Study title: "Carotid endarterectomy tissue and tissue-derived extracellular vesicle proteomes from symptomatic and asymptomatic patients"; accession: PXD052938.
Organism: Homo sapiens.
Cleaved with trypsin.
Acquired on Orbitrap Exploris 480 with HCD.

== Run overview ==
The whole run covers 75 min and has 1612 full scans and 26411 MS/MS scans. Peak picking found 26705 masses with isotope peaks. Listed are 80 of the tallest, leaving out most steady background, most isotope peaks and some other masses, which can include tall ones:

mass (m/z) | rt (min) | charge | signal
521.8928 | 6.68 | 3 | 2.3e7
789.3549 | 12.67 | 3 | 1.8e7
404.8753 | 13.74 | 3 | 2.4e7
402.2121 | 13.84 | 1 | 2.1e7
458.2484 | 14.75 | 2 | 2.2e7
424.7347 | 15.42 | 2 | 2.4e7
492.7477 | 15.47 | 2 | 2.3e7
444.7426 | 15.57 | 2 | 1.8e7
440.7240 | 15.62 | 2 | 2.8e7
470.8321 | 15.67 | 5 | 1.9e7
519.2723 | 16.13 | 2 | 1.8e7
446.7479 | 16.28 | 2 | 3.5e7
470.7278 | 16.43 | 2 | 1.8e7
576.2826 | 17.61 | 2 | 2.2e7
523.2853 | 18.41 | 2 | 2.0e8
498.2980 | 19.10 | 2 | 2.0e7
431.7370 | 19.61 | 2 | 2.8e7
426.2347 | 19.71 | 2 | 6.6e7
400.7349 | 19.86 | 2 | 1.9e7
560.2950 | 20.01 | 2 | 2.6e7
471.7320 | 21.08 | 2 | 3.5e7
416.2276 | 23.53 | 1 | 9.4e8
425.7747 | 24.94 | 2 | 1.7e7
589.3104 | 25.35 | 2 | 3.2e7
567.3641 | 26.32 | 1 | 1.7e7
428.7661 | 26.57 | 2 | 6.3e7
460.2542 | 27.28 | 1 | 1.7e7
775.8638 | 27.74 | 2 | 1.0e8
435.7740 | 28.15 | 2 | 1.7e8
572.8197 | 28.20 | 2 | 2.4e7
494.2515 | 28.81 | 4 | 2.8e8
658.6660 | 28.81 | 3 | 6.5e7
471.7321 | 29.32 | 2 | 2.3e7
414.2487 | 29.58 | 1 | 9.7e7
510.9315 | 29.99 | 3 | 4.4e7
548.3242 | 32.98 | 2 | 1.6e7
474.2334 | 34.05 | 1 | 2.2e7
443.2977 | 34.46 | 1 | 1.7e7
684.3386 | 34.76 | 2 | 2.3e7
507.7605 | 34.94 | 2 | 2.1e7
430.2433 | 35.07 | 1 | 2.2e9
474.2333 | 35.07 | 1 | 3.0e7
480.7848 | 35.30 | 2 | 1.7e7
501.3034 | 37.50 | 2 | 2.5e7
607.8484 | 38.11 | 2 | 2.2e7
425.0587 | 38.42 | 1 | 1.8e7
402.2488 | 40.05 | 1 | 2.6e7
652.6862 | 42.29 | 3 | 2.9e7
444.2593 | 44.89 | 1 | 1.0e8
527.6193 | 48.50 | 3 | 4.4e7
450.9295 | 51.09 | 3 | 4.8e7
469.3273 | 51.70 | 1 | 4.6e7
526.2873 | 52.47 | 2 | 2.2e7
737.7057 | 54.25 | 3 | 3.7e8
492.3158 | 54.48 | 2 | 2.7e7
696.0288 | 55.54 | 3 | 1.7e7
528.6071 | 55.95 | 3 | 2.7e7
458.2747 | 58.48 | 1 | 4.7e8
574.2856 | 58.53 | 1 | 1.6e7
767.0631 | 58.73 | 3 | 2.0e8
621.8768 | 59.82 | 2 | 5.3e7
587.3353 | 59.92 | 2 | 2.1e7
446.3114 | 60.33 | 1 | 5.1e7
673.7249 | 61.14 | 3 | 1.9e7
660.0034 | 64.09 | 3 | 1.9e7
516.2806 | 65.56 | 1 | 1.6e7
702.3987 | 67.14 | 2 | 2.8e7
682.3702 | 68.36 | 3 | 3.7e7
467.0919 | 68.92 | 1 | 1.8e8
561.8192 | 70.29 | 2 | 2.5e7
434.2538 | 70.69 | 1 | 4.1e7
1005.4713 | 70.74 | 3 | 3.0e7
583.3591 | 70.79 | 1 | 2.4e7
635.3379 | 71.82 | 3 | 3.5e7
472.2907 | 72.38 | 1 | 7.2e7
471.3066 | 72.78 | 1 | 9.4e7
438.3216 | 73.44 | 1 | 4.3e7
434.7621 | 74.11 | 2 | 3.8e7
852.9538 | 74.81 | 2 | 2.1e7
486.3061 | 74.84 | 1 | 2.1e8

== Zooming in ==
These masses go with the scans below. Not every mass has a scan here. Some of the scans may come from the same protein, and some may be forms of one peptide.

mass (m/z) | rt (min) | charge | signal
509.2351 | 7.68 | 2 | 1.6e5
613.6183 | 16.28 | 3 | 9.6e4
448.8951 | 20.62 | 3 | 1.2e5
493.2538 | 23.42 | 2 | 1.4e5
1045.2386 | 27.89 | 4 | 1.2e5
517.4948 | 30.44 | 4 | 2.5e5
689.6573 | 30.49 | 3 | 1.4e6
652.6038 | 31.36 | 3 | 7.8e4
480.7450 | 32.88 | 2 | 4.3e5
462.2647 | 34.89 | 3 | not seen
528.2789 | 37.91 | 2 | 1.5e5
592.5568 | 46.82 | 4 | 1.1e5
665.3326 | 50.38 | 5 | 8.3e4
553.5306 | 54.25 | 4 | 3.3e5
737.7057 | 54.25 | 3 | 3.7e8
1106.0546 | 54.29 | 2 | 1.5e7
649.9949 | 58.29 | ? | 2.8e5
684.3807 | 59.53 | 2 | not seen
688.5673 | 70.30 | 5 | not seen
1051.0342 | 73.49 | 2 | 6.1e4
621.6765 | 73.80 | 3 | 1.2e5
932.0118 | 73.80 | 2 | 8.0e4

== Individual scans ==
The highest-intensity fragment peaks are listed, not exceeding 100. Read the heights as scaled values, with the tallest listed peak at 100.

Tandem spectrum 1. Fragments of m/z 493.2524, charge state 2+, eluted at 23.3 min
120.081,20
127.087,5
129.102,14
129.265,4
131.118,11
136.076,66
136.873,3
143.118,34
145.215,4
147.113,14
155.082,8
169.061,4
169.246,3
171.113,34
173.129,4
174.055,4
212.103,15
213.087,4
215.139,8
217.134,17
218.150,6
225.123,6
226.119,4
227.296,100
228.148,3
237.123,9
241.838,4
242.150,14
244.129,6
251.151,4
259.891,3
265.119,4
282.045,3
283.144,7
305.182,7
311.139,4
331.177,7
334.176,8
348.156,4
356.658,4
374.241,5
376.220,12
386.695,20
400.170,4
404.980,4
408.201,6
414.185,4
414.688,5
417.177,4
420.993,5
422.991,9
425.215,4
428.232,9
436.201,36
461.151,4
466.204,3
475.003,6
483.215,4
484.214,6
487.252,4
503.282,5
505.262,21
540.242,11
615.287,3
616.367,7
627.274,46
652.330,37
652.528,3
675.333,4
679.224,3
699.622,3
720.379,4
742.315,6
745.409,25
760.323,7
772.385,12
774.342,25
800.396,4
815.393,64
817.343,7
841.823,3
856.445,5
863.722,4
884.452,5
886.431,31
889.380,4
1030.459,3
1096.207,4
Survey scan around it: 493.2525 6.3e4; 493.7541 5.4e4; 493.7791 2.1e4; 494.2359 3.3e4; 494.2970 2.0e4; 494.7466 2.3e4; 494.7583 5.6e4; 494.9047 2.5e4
Assigned peaks:
120.081: F immonium
129.102: y1-H2O
136.076: Y immonium
143.118: a2
147.113: y1
171.113: b2
218.150: y2
244.129: y5-H2O++
305.182: y3
334.176: b3
348.156: int(FEA)
376.220: y4
408.201: y7++
487.252: y5-H2O
505.262: y5
652.330: y6
815.393: y7
886.431: y8
Leading candidate: VAYFEASAK (confident)

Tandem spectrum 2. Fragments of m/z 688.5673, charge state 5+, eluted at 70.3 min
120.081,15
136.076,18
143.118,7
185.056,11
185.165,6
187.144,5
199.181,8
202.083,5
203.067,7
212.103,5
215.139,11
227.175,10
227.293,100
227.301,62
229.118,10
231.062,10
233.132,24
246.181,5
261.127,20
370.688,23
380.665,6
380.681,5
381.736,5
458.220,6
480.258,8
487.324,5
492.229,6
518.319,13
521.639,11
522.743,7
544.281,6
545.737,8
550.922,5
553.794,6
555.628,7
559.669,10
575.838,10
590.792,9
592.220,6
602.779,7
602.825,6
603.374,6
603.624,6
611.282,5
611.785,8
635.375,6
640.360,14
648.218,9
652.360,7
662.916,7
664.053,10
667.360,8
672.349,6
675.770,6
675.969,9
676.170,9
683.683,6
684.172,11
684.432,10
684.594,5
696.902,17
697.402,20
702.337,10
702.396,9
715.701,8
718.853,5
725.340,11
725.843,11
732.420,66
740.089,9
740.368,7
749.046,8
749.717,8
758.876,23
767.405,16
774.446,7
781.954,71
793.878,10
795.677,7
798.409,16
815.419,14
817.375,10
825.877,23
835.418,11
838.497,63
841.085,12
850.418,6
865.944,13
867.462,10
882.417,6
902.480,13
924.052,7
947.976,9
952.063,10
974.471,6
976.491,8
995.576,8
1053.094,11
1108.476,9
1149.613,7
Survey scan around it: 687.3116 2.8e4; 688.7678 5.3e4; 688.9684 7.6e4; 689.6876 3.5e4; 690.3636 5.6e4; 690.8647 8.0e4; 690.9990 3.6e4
Assigned peaks:
136.076: Y immonium
202.083: int(SGG)
233.132: a2
261.127: b2
521.639: y14+++
545.737: b9-H2O++
575.838: y10++
611.282: b10++
611.785: b10++ iso1
640.360: y11++
664.053: y19+++
675.770: parent-CH4SO^5
675.969: parent-CH4SO^5 iso1
676.170: parent-CH4SO^5 iso2
696.902: y12++
697.402: y12++ iso1
702.396: y20+++
725.340: b12++
725.843: b12++ iso1
732.420: y13++
740.089: y21+++
781.954: y14++
825.877: b15++
838.497: y15++
882.417: b16++
952.063: y18++
995.576: y19++
1053.094: y20++
1108.476: b9
Leading candidate: M(+15.99)LEGPHYYTILDSGGIIVAIEHSSRPINVIK (probable)

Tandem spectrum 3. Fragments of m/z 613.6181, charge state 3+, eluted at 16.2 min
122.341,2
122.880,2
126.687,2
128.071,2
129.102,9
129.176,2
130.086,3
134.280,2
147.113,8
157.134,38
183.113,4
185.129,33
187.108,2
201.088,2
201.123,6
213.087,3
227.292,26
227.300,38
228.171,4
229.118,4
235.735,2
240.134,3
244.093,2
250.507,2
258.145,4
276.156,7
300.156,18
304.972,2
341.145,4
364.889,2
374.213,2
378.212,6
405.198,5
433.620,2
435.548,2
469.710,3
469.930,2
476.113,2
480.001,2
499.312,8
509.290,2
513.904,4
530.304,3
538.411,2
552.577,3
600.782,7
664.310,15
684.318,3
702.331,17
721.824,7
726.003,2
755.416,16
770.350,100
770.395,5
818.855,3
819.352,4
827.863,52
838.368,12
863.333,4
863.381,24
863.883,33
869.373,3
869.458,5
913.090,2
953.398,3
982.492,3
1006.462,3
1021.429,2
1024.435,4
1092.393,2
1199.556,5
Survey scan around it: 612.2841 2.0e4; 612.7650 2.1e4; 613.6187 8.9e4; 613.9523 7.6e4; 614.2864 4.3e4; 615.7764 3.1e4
Assigned peaks:
129.102: y1-H2O
130.086: y1-NH3
147.113: y1
157.134: a2
185.129: b2
201.088: int(AE)
213.087: int(DP)
244.093: int(DQ)
258.145: y2-H2O
276.156: y2
300.156: b3
341.145: int(PDQ)
405.198: y3
513.904: y13+++
664.310: y11++
684.318: y6-H2O
702.331: y6
721.824: y12++
770.350: y13++
818.855: y14-H2O++
819.352: y14-NH3++
827.863: y14++
863.381: y15++
863.883: y15++ iso1
1199.556: y10
Leading candidate: LADPDQPREDPAEEEK (confident)

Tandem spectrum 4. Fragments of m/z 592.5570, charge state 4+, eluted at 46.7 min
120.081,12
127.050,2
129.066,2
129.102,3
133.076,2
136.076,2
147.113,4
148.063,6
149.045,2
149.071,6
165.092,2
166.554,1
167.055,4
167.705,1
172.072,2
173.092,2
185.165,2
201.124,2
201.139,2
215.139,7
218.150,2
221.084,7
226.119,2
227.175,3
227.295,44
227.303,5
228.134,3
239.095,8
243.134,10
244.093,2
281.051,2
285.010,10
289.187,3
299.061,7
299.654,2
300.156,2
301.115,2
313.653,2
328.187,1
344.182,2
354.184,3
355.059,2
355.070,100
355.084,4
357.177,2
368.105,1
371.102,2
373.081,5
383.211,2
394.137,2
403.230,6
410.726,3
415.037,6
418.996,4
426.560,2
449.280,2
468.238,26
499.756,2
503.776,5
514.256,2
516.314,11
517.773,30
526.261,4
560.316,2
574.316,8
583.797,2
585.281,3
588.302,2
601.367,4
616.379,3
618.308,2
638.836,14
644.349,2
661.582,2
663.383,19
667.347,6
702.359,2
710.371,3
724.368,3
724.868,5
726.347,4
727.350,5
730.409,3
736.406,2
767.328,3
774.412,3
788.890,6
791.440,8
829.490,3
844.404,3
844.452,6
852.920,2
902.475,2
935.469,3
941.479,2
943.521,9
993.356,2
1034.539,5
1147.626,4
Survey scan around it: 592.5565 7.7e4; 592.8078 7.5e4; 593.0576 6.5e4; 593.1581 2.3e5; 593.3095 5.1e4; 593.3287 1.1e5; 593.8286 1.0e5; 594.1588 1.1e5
Assigned peaks:
120.081: F immonium
129.102: y1-H2O
147.113: y1
201.124: y2-NH3
218.150: y2
289.187: y3
300.156: int(LGE)
301.115: int(EGN)
328.187: int(IDV)
354.184: b6++
383.211: b10+++
403.230: y4
410.726: b7++
468.238: b8++
516.314: y5
517.773: b9++
526.261: b14+++
574.316: b10++
588.302: parent-NH3++++
638.836: b11++
663.383: y6
667.347: b12++
724.368: b13++
774.412: y7-NH3
788.890: b14++
791.440: y7
844.404: b15-NH3++
852.920: b15++
902.475: y8-H2O
935.469: b8
1034.539: b9
1147.626: b10
Leading candidate: RLGEHNIDVLEGNEQFINAAK (confident)

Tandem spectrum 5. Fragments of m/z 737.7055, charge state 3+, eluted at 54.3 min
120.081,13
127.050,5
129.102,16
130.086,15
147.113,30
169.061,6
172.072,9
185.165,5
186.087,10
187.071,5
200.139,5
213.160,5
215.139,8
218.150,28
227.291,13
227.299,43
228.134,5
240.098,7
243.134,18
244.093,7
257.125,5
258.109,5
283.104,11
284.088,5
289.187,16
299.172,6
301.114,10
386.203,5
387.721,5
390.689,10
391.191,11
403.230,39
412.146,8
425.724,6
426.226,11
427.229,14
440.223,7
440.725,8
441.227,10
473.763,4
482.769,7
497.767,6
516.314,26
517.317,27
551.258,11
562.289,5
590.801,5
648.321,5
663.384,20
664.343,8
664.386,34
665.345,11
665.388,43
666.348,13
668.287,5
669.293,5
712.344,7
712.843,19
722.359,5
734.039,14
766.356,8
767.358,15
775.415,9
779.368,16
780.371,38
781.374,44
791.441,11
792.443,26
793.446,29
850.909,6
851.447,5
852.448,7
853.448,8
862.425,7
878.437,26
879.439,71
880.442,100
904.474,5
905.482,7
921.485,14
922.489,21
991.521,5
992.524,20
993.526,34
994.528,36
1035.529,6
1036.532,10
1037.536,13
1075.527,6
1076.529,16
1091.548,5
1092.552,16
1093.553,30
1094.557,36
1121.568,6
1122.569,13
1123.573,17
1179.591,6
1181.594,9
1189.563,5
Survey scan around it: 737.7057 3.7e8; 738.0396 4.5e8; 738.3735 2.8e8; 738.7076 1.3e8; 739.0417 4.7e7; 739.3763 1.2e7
Against scan 4, the neutral mass is about 156.10 Da lighter. Recurring here: that scan's y1, y2, y3, y4, y5, y6 and y7. Shifted by that mass: that scan's b8 to 779.368 (b7 here), b9 to 878.437 (b8 here), b10 to 991.521 (b9 here).
Assigned peaks:
120.081: F immonium
129.102: y1-H2O
130.086: y1-NH3
147.113: y1
200.139: y2-H2O
218.150: y2
257.125: int(NAA)
283.104: int(EGN-H2O)
289.187: y3
299.172: int(INA)
301.114: int(EGN)
386.203: y4-NH3
403.230: y4
516.314: y5
551.258: b5
663.384: y6
664.343: b6
766.356: b14-NH3++
779.368: b7
791.441: y7
878.437: b8
879.439: y16-NH3++
991.521: b9
1091.548: y10
Leading candidate: LGEHNIDVLEGNEQFINAAK (confident)

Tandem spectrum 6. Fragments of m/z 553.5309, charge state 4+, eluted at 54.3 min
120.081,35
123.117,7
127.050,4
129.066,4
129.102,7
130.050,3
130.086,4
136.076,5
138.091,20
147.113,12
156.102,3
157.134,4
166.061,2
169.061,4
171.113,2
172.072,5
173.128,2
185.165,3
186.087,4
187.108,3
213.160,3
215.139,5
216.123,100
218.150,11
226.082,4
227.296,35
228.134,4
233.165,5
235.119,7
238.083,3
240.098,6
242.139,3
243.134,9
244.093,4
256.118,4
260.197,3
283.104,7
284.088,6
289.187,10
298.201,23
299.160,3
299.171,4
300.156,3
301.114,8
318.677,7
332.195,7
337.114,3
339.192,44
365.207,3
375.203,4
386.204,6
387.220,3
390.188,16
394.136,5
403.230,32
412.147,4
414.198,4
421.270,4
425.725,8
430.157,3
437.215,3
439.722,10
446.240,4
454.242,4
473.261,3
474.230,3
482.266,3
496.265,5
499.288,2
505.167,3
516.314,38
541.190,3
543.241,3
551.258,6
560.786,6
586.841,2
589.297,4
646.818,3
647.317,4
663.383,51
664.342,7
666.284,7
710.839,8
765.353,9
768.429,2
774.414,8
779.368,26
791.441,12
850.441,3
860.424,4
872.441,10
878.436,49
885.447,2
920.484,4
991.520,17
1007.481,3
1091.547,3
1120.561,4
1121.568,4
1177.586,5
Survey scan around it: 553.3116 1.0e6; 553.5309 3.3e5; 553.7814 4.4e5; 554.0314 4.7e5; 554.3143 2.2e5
The same neutral mass as scan 5, in a different charge state and at about the same time. Shared peaks include that scan's y1, y2, y3, y4, y5, y6, y7 and y10.
Assigned peaks:
120.081: F immonium
129.102: y1-H2O
130.086: y1-NH3
147.113: y1
171.113: b2
172.072: int(GN)
185.165: int(VL-CO)
186.087: int(NA)
213.160: int(VL)
215.139: int(LE-CO)
218.150: y2
226.082: int(NE-H2O)
228.134: int(NI)
243.134: int(LE)
244.093: int(NE)
283.104: int(EGN-H2O)
289.187: y3
299.171: int(INA)
300.156: b3
301.114: int(EGN)
332.195: y6++
375.203: int(FIN)
386.204: y4-NH3
390.188: b7++
403.230: y4
414.198: int(LEGN)
430.157: int(EGNE)
437.215: b4
439.722: b8++
446.240: int(FINA)
496.265: b9++
499.288: y5-NH3
516.314: y5
551.258: b5
560.786: b10++
589.297: b11++
647.317: b6-NH3
663.383: y6
664.342: b6
710.839: b13++
774.414: y7-NH3
779.368: b7
791.441: y7
850.441: a8
860.424: b8-H2O
878.436: b8
920.484: y8
991.520: b9
1091.547: y10
1120.561: b10
1121.568: b10 iso1
1177.586: b11
Leading candidate: LGEHNIDVLEGNEQFINAAK (confident)

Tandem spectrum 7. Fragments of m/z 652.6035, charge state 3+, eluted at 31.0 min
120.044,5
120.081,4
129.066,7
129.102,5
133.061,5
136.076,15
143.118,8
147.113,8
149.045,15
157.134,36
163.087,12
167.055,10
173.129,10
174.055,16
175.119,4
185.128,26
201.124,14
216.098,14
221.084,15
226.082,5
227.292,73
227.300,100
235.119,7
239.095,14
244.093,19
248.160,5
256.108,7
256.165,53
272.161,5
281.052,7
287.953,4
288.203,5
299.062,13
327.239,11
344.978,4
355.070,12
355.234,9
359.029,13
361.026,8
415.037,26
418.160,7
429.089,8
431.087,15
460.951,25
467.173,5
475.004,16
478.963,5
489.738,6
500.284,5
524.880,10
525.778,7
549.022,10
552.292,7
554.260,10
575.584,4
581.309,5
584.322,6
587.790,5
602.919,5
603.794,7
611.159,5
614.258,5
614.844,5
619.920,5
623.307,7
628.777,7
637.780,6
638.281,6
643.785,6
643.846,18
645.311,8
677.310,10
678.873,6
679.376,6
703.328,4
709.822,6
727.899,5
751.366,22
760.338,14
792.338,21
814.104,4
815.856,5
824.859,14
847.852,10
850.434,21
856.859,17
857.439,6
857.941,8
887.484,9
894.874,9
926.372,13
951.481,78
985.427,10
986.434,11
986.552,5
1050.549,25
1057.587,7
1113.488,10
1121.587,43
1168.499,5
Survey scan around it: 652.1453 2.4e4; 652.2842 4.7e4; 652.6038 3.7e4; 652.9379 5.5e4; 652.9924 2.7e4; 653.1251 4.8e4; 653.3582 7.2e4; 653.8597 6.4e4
Assigned peaks:
175.119: y1
216.098: a2
226.082: b2-H2O
244.093: b2
288.203: y2
489.738: y7++
554.260: y8++
603.794: y9++
645.311: y10-CH4SO++
677.310: y10++
760.338: y12-CH4SO++
792.338: y12++
824.859: y13-CH4SO++
847.852: y13-H2O++
856.859: y13++
Leading candidate: NEEDDM(+15.99)VEM(+15.99)EEERLR (probable)
Looks chimeric with: AIAVTVQEM(+15.99)VTK (2+, m/z 653.36): y1 147.113, b2 185.128, y2 248.160, b3 256.165, b4 355.234, y5 623.307, y6 751.366, y7 850.434, y8 951.481, y9 1050.549, y10 1121.587

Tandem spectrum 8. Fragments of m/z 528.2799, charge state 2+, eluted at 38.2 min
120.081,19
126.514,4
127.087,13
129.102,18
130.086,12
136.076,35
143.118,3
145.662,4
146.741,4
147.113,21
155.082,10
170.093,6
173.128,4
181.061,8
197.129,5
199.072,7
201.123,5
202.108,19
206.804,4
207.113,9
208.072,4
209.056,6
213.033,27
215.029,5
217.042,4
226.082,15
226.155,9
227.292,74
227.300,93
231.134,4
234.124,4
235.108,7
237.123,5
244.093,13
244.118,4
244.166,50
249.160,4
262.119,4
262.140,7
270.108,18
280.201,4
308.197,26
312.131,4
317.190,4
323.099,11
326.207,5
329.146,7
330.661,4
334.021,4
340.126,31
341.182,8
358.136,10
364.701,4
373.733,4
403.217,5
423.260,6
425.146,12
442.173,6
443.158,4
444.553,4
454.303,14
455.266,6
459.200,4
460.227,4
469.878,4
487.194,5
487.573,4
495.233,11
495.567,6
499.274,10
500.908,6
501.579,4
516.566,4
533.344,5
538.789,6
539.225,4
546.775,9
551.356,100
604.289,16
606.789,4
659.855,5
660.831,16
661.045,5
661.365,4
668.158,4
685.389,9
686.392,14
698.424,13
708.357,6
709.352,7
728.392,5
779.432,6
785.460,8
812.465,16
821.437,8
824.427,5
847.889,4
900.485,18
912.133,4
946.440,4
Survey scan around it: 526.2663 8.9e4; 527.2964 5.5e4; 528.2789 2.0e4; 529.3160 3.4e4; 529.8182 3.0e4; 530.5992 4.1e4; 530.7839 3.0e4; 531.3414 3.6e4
Assigned peaks:
120.081: F immonium
129.102: y1-H2O
130.086: y1-NH3
147.113: y1
226.082: b2-H2O
226.155: y2-H2O
244.093: b2
244.166: y2
308.197: int(PPL)
340.126: b3-H2O
358.136: b3
454.303: y4
455.266: int(FPPL)
487.194: b4-H2O
551.356: y5
698.424: y6
812.465: y7
Leading candidate: ENNFPPLPK (confident)

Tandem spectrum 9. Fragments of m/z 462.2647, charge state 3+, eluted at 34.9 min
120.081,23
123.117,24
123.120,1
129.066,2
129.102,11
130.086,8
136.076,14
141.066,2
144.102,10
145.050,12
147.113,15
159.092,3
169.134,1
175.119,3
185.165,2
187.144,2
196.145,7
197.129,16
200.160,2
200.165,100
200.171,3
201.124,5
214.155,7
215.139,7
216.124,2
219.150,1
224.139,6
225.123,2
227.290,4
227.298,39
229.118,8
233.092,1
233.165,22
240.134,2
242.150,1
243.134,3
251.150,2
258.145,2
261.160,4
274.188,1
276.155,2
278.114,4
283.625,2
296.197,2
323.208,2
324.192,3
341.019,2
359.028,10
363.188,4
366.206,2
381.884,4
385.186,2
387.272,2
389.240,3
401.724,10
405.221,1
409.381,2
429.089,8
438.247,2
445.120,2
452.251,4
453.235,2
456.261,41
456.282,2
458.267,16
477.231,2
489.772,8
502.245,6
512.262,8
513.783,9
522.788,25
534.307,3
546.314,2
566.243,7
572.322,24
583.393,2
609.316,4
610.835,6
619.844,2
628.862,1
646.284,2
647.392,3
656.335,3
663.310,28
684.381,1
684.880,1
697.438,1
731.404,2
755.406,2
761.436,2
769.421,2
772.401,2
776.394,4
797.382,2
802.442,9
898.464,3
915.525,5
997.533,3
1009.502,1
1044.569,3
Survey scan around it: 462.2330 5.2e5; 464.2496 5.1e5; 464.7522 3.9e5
Assigned peaks:
129.102: y1-H2O
130.086: y1-NH3
147.113: y1
214.155: a2
224.139: b2-H2O
225.123: b2-NH3
242.150: b2
258.145: y2-H2O
276.155: y2
323.208: b3-H2O
324.192: b3-NH3
366.206: y6++
381.884: y10+++
389.240: y3
401.724: y7++
452.251: b4-H2O
453.235: b4-NH3
456.261: parent-H2O+++
458.267: y8++
489.772: b9-H2O++
513.783: y9-H2O++
522.788: y9++
546.314: b10-H2O++
572.322: y10++
610.835: b11-H2O++
619.844: b11++
628.862: y11++
731.404: y6
802.442: y7
915.525: y8
1044.569: y9
Leading candidate: QLVEIAARDIEK (confident)

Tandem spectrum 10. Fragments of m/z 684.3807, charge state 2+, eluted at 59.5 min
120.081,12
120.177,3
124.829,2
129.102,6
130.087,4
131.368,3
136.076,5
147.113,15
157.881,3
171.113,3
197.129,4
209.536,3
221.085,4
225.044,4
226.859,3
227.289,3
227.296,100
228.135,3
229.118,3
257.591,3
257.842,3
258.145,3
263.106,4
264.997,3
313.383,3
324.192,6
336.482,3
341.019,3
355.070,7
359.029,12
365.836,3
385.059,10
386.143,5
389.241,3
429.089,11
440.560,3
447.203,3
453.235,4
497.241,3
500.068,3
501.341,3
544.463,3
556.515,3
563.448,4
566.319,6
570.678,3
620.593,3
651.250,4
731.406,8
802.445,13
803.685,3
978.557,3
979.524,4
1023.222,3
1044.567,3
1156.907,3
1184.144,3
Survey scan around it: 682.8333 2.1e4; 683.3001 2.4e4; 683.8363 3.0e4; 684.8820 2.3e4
Compared with scan 9, this peptide measures about 17.03 Da lighter. Recurring here: scan 9's y1, y3, y6, y7 and y9.
Assigned peaks:
129.102: y1-H2O
130.087: y1-NH3
147.113: y1
197.129: a2
258.145: y2-H2O
324.192: b3
389.241: y3
453.235: b4
566.319: b5
731.406: y6
802.445: y7
979.524: b9
1044.567: y9
Leading candidate: (-17.03)-QLVEIAARDIEK (confident)

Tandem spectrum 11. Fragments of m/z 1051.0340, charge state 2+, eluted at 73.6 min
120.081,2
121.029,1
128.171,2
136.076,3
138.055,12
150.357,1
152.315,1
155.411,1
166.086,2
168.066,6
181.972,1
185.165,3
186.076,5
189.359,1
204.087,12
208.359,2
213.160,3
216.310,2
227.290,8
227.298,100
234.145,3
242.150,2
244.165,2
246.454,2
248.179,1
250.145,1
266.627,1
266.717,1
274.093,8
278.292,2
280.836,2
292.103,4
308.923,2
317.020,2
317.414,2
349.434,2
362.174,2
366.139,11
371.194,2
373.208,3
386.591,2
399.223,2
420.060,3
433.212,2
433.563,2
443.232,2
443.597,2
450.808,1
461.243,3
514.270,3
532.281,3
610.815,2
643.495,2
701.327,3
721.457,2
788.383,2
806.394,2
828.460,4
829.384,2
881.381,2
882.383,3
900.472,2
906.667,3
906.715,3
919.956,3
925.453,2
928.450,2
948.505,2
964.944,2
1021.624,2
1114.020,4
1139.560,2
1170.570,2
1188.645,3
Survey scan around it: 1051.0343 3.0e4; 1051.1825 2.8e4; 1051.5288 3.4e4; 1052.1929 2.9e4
Assigned peaks: none
Leading candidate: not identified

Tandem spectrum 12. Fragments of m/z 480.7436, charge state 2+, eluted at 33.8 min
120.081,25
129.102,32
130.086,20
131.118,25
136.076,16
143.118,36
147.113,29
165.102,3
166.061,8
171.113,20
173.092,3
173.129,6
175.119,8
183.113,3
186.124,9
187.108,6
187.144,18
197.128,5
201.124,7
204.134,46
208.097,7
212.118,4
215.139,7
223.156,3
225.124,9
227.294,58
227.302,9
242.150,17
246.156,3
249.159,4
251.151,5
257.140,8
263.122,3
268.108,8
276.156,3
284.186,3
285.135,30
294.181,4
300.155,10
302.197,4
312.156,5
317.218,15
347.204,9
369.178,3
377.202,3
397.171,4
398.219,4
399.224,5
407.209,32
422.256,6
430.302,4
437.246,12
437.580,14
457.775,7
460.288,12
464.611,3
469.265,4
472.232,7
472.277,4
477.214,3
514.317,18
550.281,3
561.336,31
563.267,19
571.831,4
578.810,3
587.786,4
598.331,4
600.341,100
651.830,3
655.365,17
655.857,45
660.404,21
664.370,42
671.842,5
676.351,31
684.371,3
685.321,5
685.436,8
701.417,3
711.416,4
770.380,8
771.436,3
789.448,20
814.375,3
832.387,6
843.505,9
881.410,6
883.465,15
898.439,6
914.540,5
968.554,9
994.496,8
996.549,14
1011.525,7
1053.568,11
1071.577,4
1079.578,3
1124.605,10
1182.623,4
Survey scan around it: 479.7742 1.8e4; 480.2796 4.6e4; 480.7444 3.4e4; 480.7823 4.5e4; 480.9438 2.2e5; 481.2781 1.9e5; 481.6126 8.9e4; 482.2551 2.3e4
Assigned peaks:
120.081: F immonium
129.102: y1-H2O
130.086: y1-NH3
147.113: y1
257.140: a2
276.156: y2
285.135: b2
377.202: y3
398.219: b3
407.209: y7++
472.232: parent-NH3++
563.267: y5
676.351: y6
814.375: b7
Leading candidate: FHIGETEK (confident)

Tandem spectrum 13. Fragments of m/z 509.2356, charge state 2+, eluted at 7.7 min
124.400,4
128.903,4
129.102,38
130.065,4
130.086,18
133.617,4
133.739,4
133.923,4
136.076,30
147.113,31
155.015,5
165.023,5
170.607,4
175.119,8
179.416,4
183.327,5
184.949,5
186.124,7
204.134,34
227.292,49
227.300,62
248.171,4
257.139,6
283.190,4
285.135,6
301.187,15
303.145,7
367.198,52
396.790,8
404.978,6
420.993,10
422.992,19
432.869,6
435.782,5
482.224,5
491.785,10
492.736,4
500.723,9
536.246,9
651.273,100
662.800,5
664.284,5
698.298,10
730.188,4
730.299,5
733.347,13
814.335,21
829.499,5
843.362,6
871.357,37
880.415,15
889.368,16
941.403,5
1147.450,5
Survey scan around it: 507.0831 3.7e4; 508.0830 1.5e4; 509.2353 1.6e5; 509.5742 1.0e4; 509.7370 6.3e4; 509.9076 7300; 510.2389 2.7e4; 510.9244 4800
Assigned peaks:
129.102: y1-H2O
130.086: y1-NH3
136.076: Y immonium
147.113: y1
186.124: y2-H2O
204.134: y2
303.145: b2-NH3
367.198: y3
482.224: y4
500.723: parent-NH3++
536.246: b4
651.273: b5
698.298: y6
814.335: b6
843.362: a7
871.357: b7
Leading candidate: YRSEDYGK (confident)

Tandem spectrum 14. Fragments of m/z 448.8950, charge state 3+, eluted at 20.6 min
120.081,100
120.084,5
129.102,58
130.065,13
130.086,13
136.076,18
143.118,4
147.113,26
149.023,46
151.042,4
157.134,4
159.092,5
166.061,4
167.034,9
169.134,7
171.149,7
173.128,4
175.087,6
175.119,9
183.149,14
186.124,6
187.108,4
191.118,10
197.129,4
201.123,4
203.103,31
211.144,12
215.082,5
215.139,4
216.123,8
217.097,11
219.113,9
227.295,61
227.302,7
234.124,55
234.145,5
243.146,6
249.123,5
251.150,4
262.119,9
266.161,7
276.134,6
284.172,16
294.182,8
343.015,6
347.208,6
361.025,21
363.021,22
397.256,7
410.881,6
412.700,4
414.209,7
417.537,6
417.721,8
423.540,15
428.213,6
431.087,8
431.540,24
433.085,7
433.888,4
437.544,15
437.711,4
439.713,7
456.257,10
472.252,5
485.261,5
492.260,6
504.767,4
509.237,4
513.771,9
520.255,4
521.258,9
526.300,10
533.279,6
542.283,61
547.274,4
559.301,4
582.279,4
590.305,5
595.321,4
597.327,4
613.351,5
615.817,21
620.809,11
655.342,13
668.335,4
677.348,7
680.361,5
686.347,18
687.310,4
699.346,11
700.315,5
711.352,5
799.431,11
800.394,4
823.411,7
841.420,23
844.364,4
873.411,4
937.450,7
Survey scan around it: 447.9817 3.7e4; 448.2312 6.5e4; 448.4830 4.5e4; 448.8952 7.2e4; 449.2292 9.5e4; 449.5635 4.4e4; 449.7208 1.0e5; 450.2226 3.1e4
Assigned peaks:
120.081: F immonium
129.102: y1-H2O
130.086: y1-NH3
147.113: y1
159.092: W immonium
234.124: a2
243.146: int(GGK)
262.119: b2
266.161: y2-H2O
284.172: y2
397.256: y3
410.881: y10+++
412.700: y6-NH3++
485.261: y7++
504.767: y8-H2O++
509.237: int(EEIH)
513.771: y8++
526.300: y4
533.279: y9-H2O++
542.283: y9++
615.817: y10++
655.342: y5
823.411: y6-H2O
841.420: y6
Leading candidate: NFGGKWEEIHK (confident)

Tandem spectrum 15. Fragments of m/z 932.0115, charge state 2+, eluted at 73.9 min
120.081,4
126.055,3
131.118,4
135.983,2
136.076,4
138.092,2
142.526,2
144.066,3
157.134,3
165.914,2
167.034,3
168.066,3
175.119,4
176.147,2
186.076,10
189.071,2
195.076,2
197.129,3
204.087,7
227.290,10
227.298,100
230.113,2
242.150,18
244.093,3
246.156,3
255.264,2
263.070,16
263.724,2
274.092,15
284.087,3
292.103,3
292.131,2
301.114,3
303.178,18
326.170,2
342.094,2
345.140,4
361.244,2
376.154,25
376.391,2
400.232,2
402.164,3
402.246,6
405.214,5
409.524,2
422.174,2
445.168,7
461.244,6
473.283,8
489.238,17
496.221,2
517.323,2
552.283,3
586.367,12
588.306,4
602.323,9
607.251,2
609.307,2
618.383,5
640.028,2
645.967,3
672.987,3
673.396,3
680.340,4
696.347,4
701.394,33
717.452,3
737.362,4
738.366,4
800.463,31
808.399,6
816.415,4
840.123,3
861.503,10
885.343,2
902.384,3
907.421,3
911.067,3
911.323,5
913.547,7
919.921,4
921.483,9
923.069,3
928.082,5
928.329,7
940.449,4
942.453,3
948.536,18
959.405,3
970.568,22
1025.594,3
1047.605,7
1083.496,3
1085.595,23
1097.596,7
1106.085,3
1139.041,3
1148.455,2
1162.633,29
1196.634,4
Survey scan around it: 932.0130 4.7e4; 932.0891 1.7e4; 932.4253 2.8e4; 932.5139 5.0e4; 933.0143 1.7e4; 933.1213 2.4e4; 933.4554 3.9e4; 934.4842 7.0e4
Assigned peaks:
263.070: b2
361.244: y3
376.154: b3
461.244: a4
489.238: b4
602.323: b5
618.383: y6
673.396: a6
701.394: b6
717.452: y7
816.415: b7
861.503: y9
948.536: y10
1047.605: y11
1162.633: y12
Leading candidate: DM(+15.99)LILVDVSGSVSGLTLK (confident)
Looks chimeric with: LQYFGQALSGGQDLTQDGLVDLAVGAR (3+, m/z 931.48): y1 175.119, b2 242.150, y2 246.156, y3 303.178, y4 402.246, b3 405.214, y5 473.283, b4 552.283, y6 586.367, b5 609.307, b6 737.362, y8 800.463, b7 808.399, y9 913.547, b8 921.483, y10 970.568, y11 1085.595

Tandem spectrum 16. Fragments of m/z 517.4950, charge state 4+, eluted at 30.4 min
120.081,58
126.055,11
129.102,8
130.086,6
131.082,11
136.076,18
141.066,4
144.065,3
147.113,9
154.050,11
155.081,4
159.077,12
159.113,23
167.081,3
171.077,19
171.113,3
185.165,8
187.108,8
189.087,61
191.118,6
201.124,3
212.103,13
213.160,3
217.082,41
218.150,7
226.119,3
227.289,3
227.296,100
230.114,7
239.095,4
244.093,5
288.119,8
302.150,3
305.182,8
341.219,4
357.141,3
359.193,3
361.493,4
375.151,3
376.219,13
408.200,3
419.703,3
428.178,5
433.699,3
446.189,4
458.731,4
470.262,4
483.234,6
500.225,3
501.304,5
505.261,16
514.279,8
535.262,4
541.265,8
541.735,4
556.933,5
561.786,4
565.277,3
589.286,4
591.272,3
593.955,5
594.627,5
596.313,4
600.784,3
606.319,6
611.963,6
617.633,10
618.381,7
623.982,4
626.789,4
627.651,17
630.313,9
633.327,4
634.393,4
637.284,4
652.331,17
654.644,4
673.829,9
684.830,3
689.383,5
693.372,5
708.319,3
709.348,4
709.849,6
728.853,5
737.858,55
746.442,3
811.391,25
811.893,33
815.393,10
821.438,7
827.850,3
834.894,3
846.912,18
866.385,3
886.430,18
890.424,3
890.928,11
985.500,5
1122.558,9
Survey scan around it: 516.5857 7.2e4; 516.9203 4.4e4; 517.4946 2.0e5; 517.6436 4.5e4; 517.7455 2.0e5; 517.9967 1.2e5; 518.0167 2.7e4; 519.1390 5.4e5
Relative to scan 1, this peptide measures about 1081.46 Da heavier. Shared peaks include scan 1's y2, y3, y4, y5, y6, y7, y7++ and y8.
Assigned peaks:
120.081: F immonium
129.102: y1-H2O
130.086: y1-NH3
131.082: int(AS-CO)
136.076: Y immonium
141.066: int(AS-H2O)
147.113: y1
159.077: int(AS)
171.113: int(VA)
189.087: a2
201.124: y2-NH3
212.103: int(ASA-H2O)
217.082: b2
218.150: y2
230.114: int(ASA)
288.119: b3
305.182: y3
357.141: b4-H2O
359.193: y4-NH3
361.493: b11+++
375.151: b4
376.219: y4
408.200: y7++
428.178: b5-H2O
446.189: b5
505.261: y5
541.265: y15+++
541.735: b11++
561.786: y10++
591.272: b12++
593.955: y17+++
617.633: y18+++
626.789: b13++
630.313: y11++
652.331: y6
673.829: y12++
708.319: b14++
709.348: y13++
709.849: y13++ iso1
728.853: y14-H2O++
737.858: y14++
811.391: y15++
811.893: y15++ iso1
815.393: y7
846.912: y16++
886.430: y8
890.424: y17++
985.500: y9
1122.558: y10
Leading candidate: SEASAFGASHHVAYFEASAK (confident)

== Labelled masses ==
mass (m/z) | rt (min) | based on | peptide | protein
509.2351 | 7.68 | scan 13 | YRSEDYGK | SORT1
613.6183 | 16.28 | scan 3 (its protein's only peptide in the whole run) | LADPDQPREDPAEEEK | SLC20A2 (rests on one peptide)
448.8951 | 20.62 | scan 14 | NFGGKWEEIHK | SORT1
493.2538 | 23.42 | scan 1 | VAYFEASAK | RRAS
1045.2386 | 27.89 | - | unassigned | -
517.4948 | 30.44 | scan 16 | SEASAFGASHHVAYFEASAK | RRAS
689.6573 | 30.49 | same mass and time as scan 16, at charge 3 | SEASAFGASHHVAYFEASAK | RRAS
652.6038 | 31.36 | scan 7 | NEEDDM(+15.99)VEM(+15.99)EEERLR | NUCB2
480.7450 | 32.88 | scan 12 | FHIGETEK | TMED9 (or a close relative)
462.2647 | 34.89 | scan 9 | QLVEIAARDIEK | CACNA2D1
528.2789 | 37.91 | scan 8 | ENNFPPLPK | SCAMP4
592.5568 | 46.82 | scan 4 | RLGEHNIDVLEGNEQFINAAK | Trypsin (P00761) of Sus scrofa, a contaminant
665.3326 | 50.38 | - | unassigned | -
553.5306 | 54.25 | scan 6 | LGEHNIDVLEGNEQFINAAK | Trypsin (P00761) of Sus scrofa, a contaminant
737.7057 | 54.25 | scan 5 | LGEHNIDVLEGNEQFINAAK | Trypsin (P00761) of Sus scrofa, a contaminant
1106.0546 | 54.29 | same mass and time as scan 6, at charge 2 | LGEHNIDVLEGNEQFINAAK | Trypsin (P00761) of Sus scrofa, a contaminant
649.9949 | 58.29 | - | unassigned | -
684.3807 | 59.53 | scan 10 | (-17.03)-QLVEIAARDIEK | CACNA2D1
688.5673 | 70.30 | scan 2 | M(+15.99)LEGPHYYTILDSGGIIVAIEHSSRPINVIK | SORT1
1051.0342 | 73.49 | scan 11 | unassigned | -
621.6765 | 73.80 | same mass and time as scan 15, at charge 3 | DM(+15.99)LILVDVSGSVSGLTLK | CACNA2D1
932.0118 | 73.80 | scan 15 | DM(+15.99)LILVDVSGSVSGLTLK | CACNA2D1

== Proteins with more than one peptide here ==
- Scans 1 and 16: 2 peptides of Ras-related protein R-Ras (RRAS, P10301). These scans cover residues 155-174 of its 218 residues.
- Scans 2, 13 and 14: 3 peptides of Sortilin (SORT1, Q99523). These scans cover residues 145-152, 244-254 and 518-548 of its 831 residues.
- Scans 4, 5 and 6: 2 peptides of Trypsin (P00761, Sus scrofa), a common contaminant. These scans cover residues 57-77 of its 231 residues.
- Scans 9, 10 and 15: 2 peptides of Voltage-dependent calcium channel subunit alpha-2/delta-1 (CACNA2D1, P54289). These scans cover residues 77-88 and 253-270 of its 1103 residues.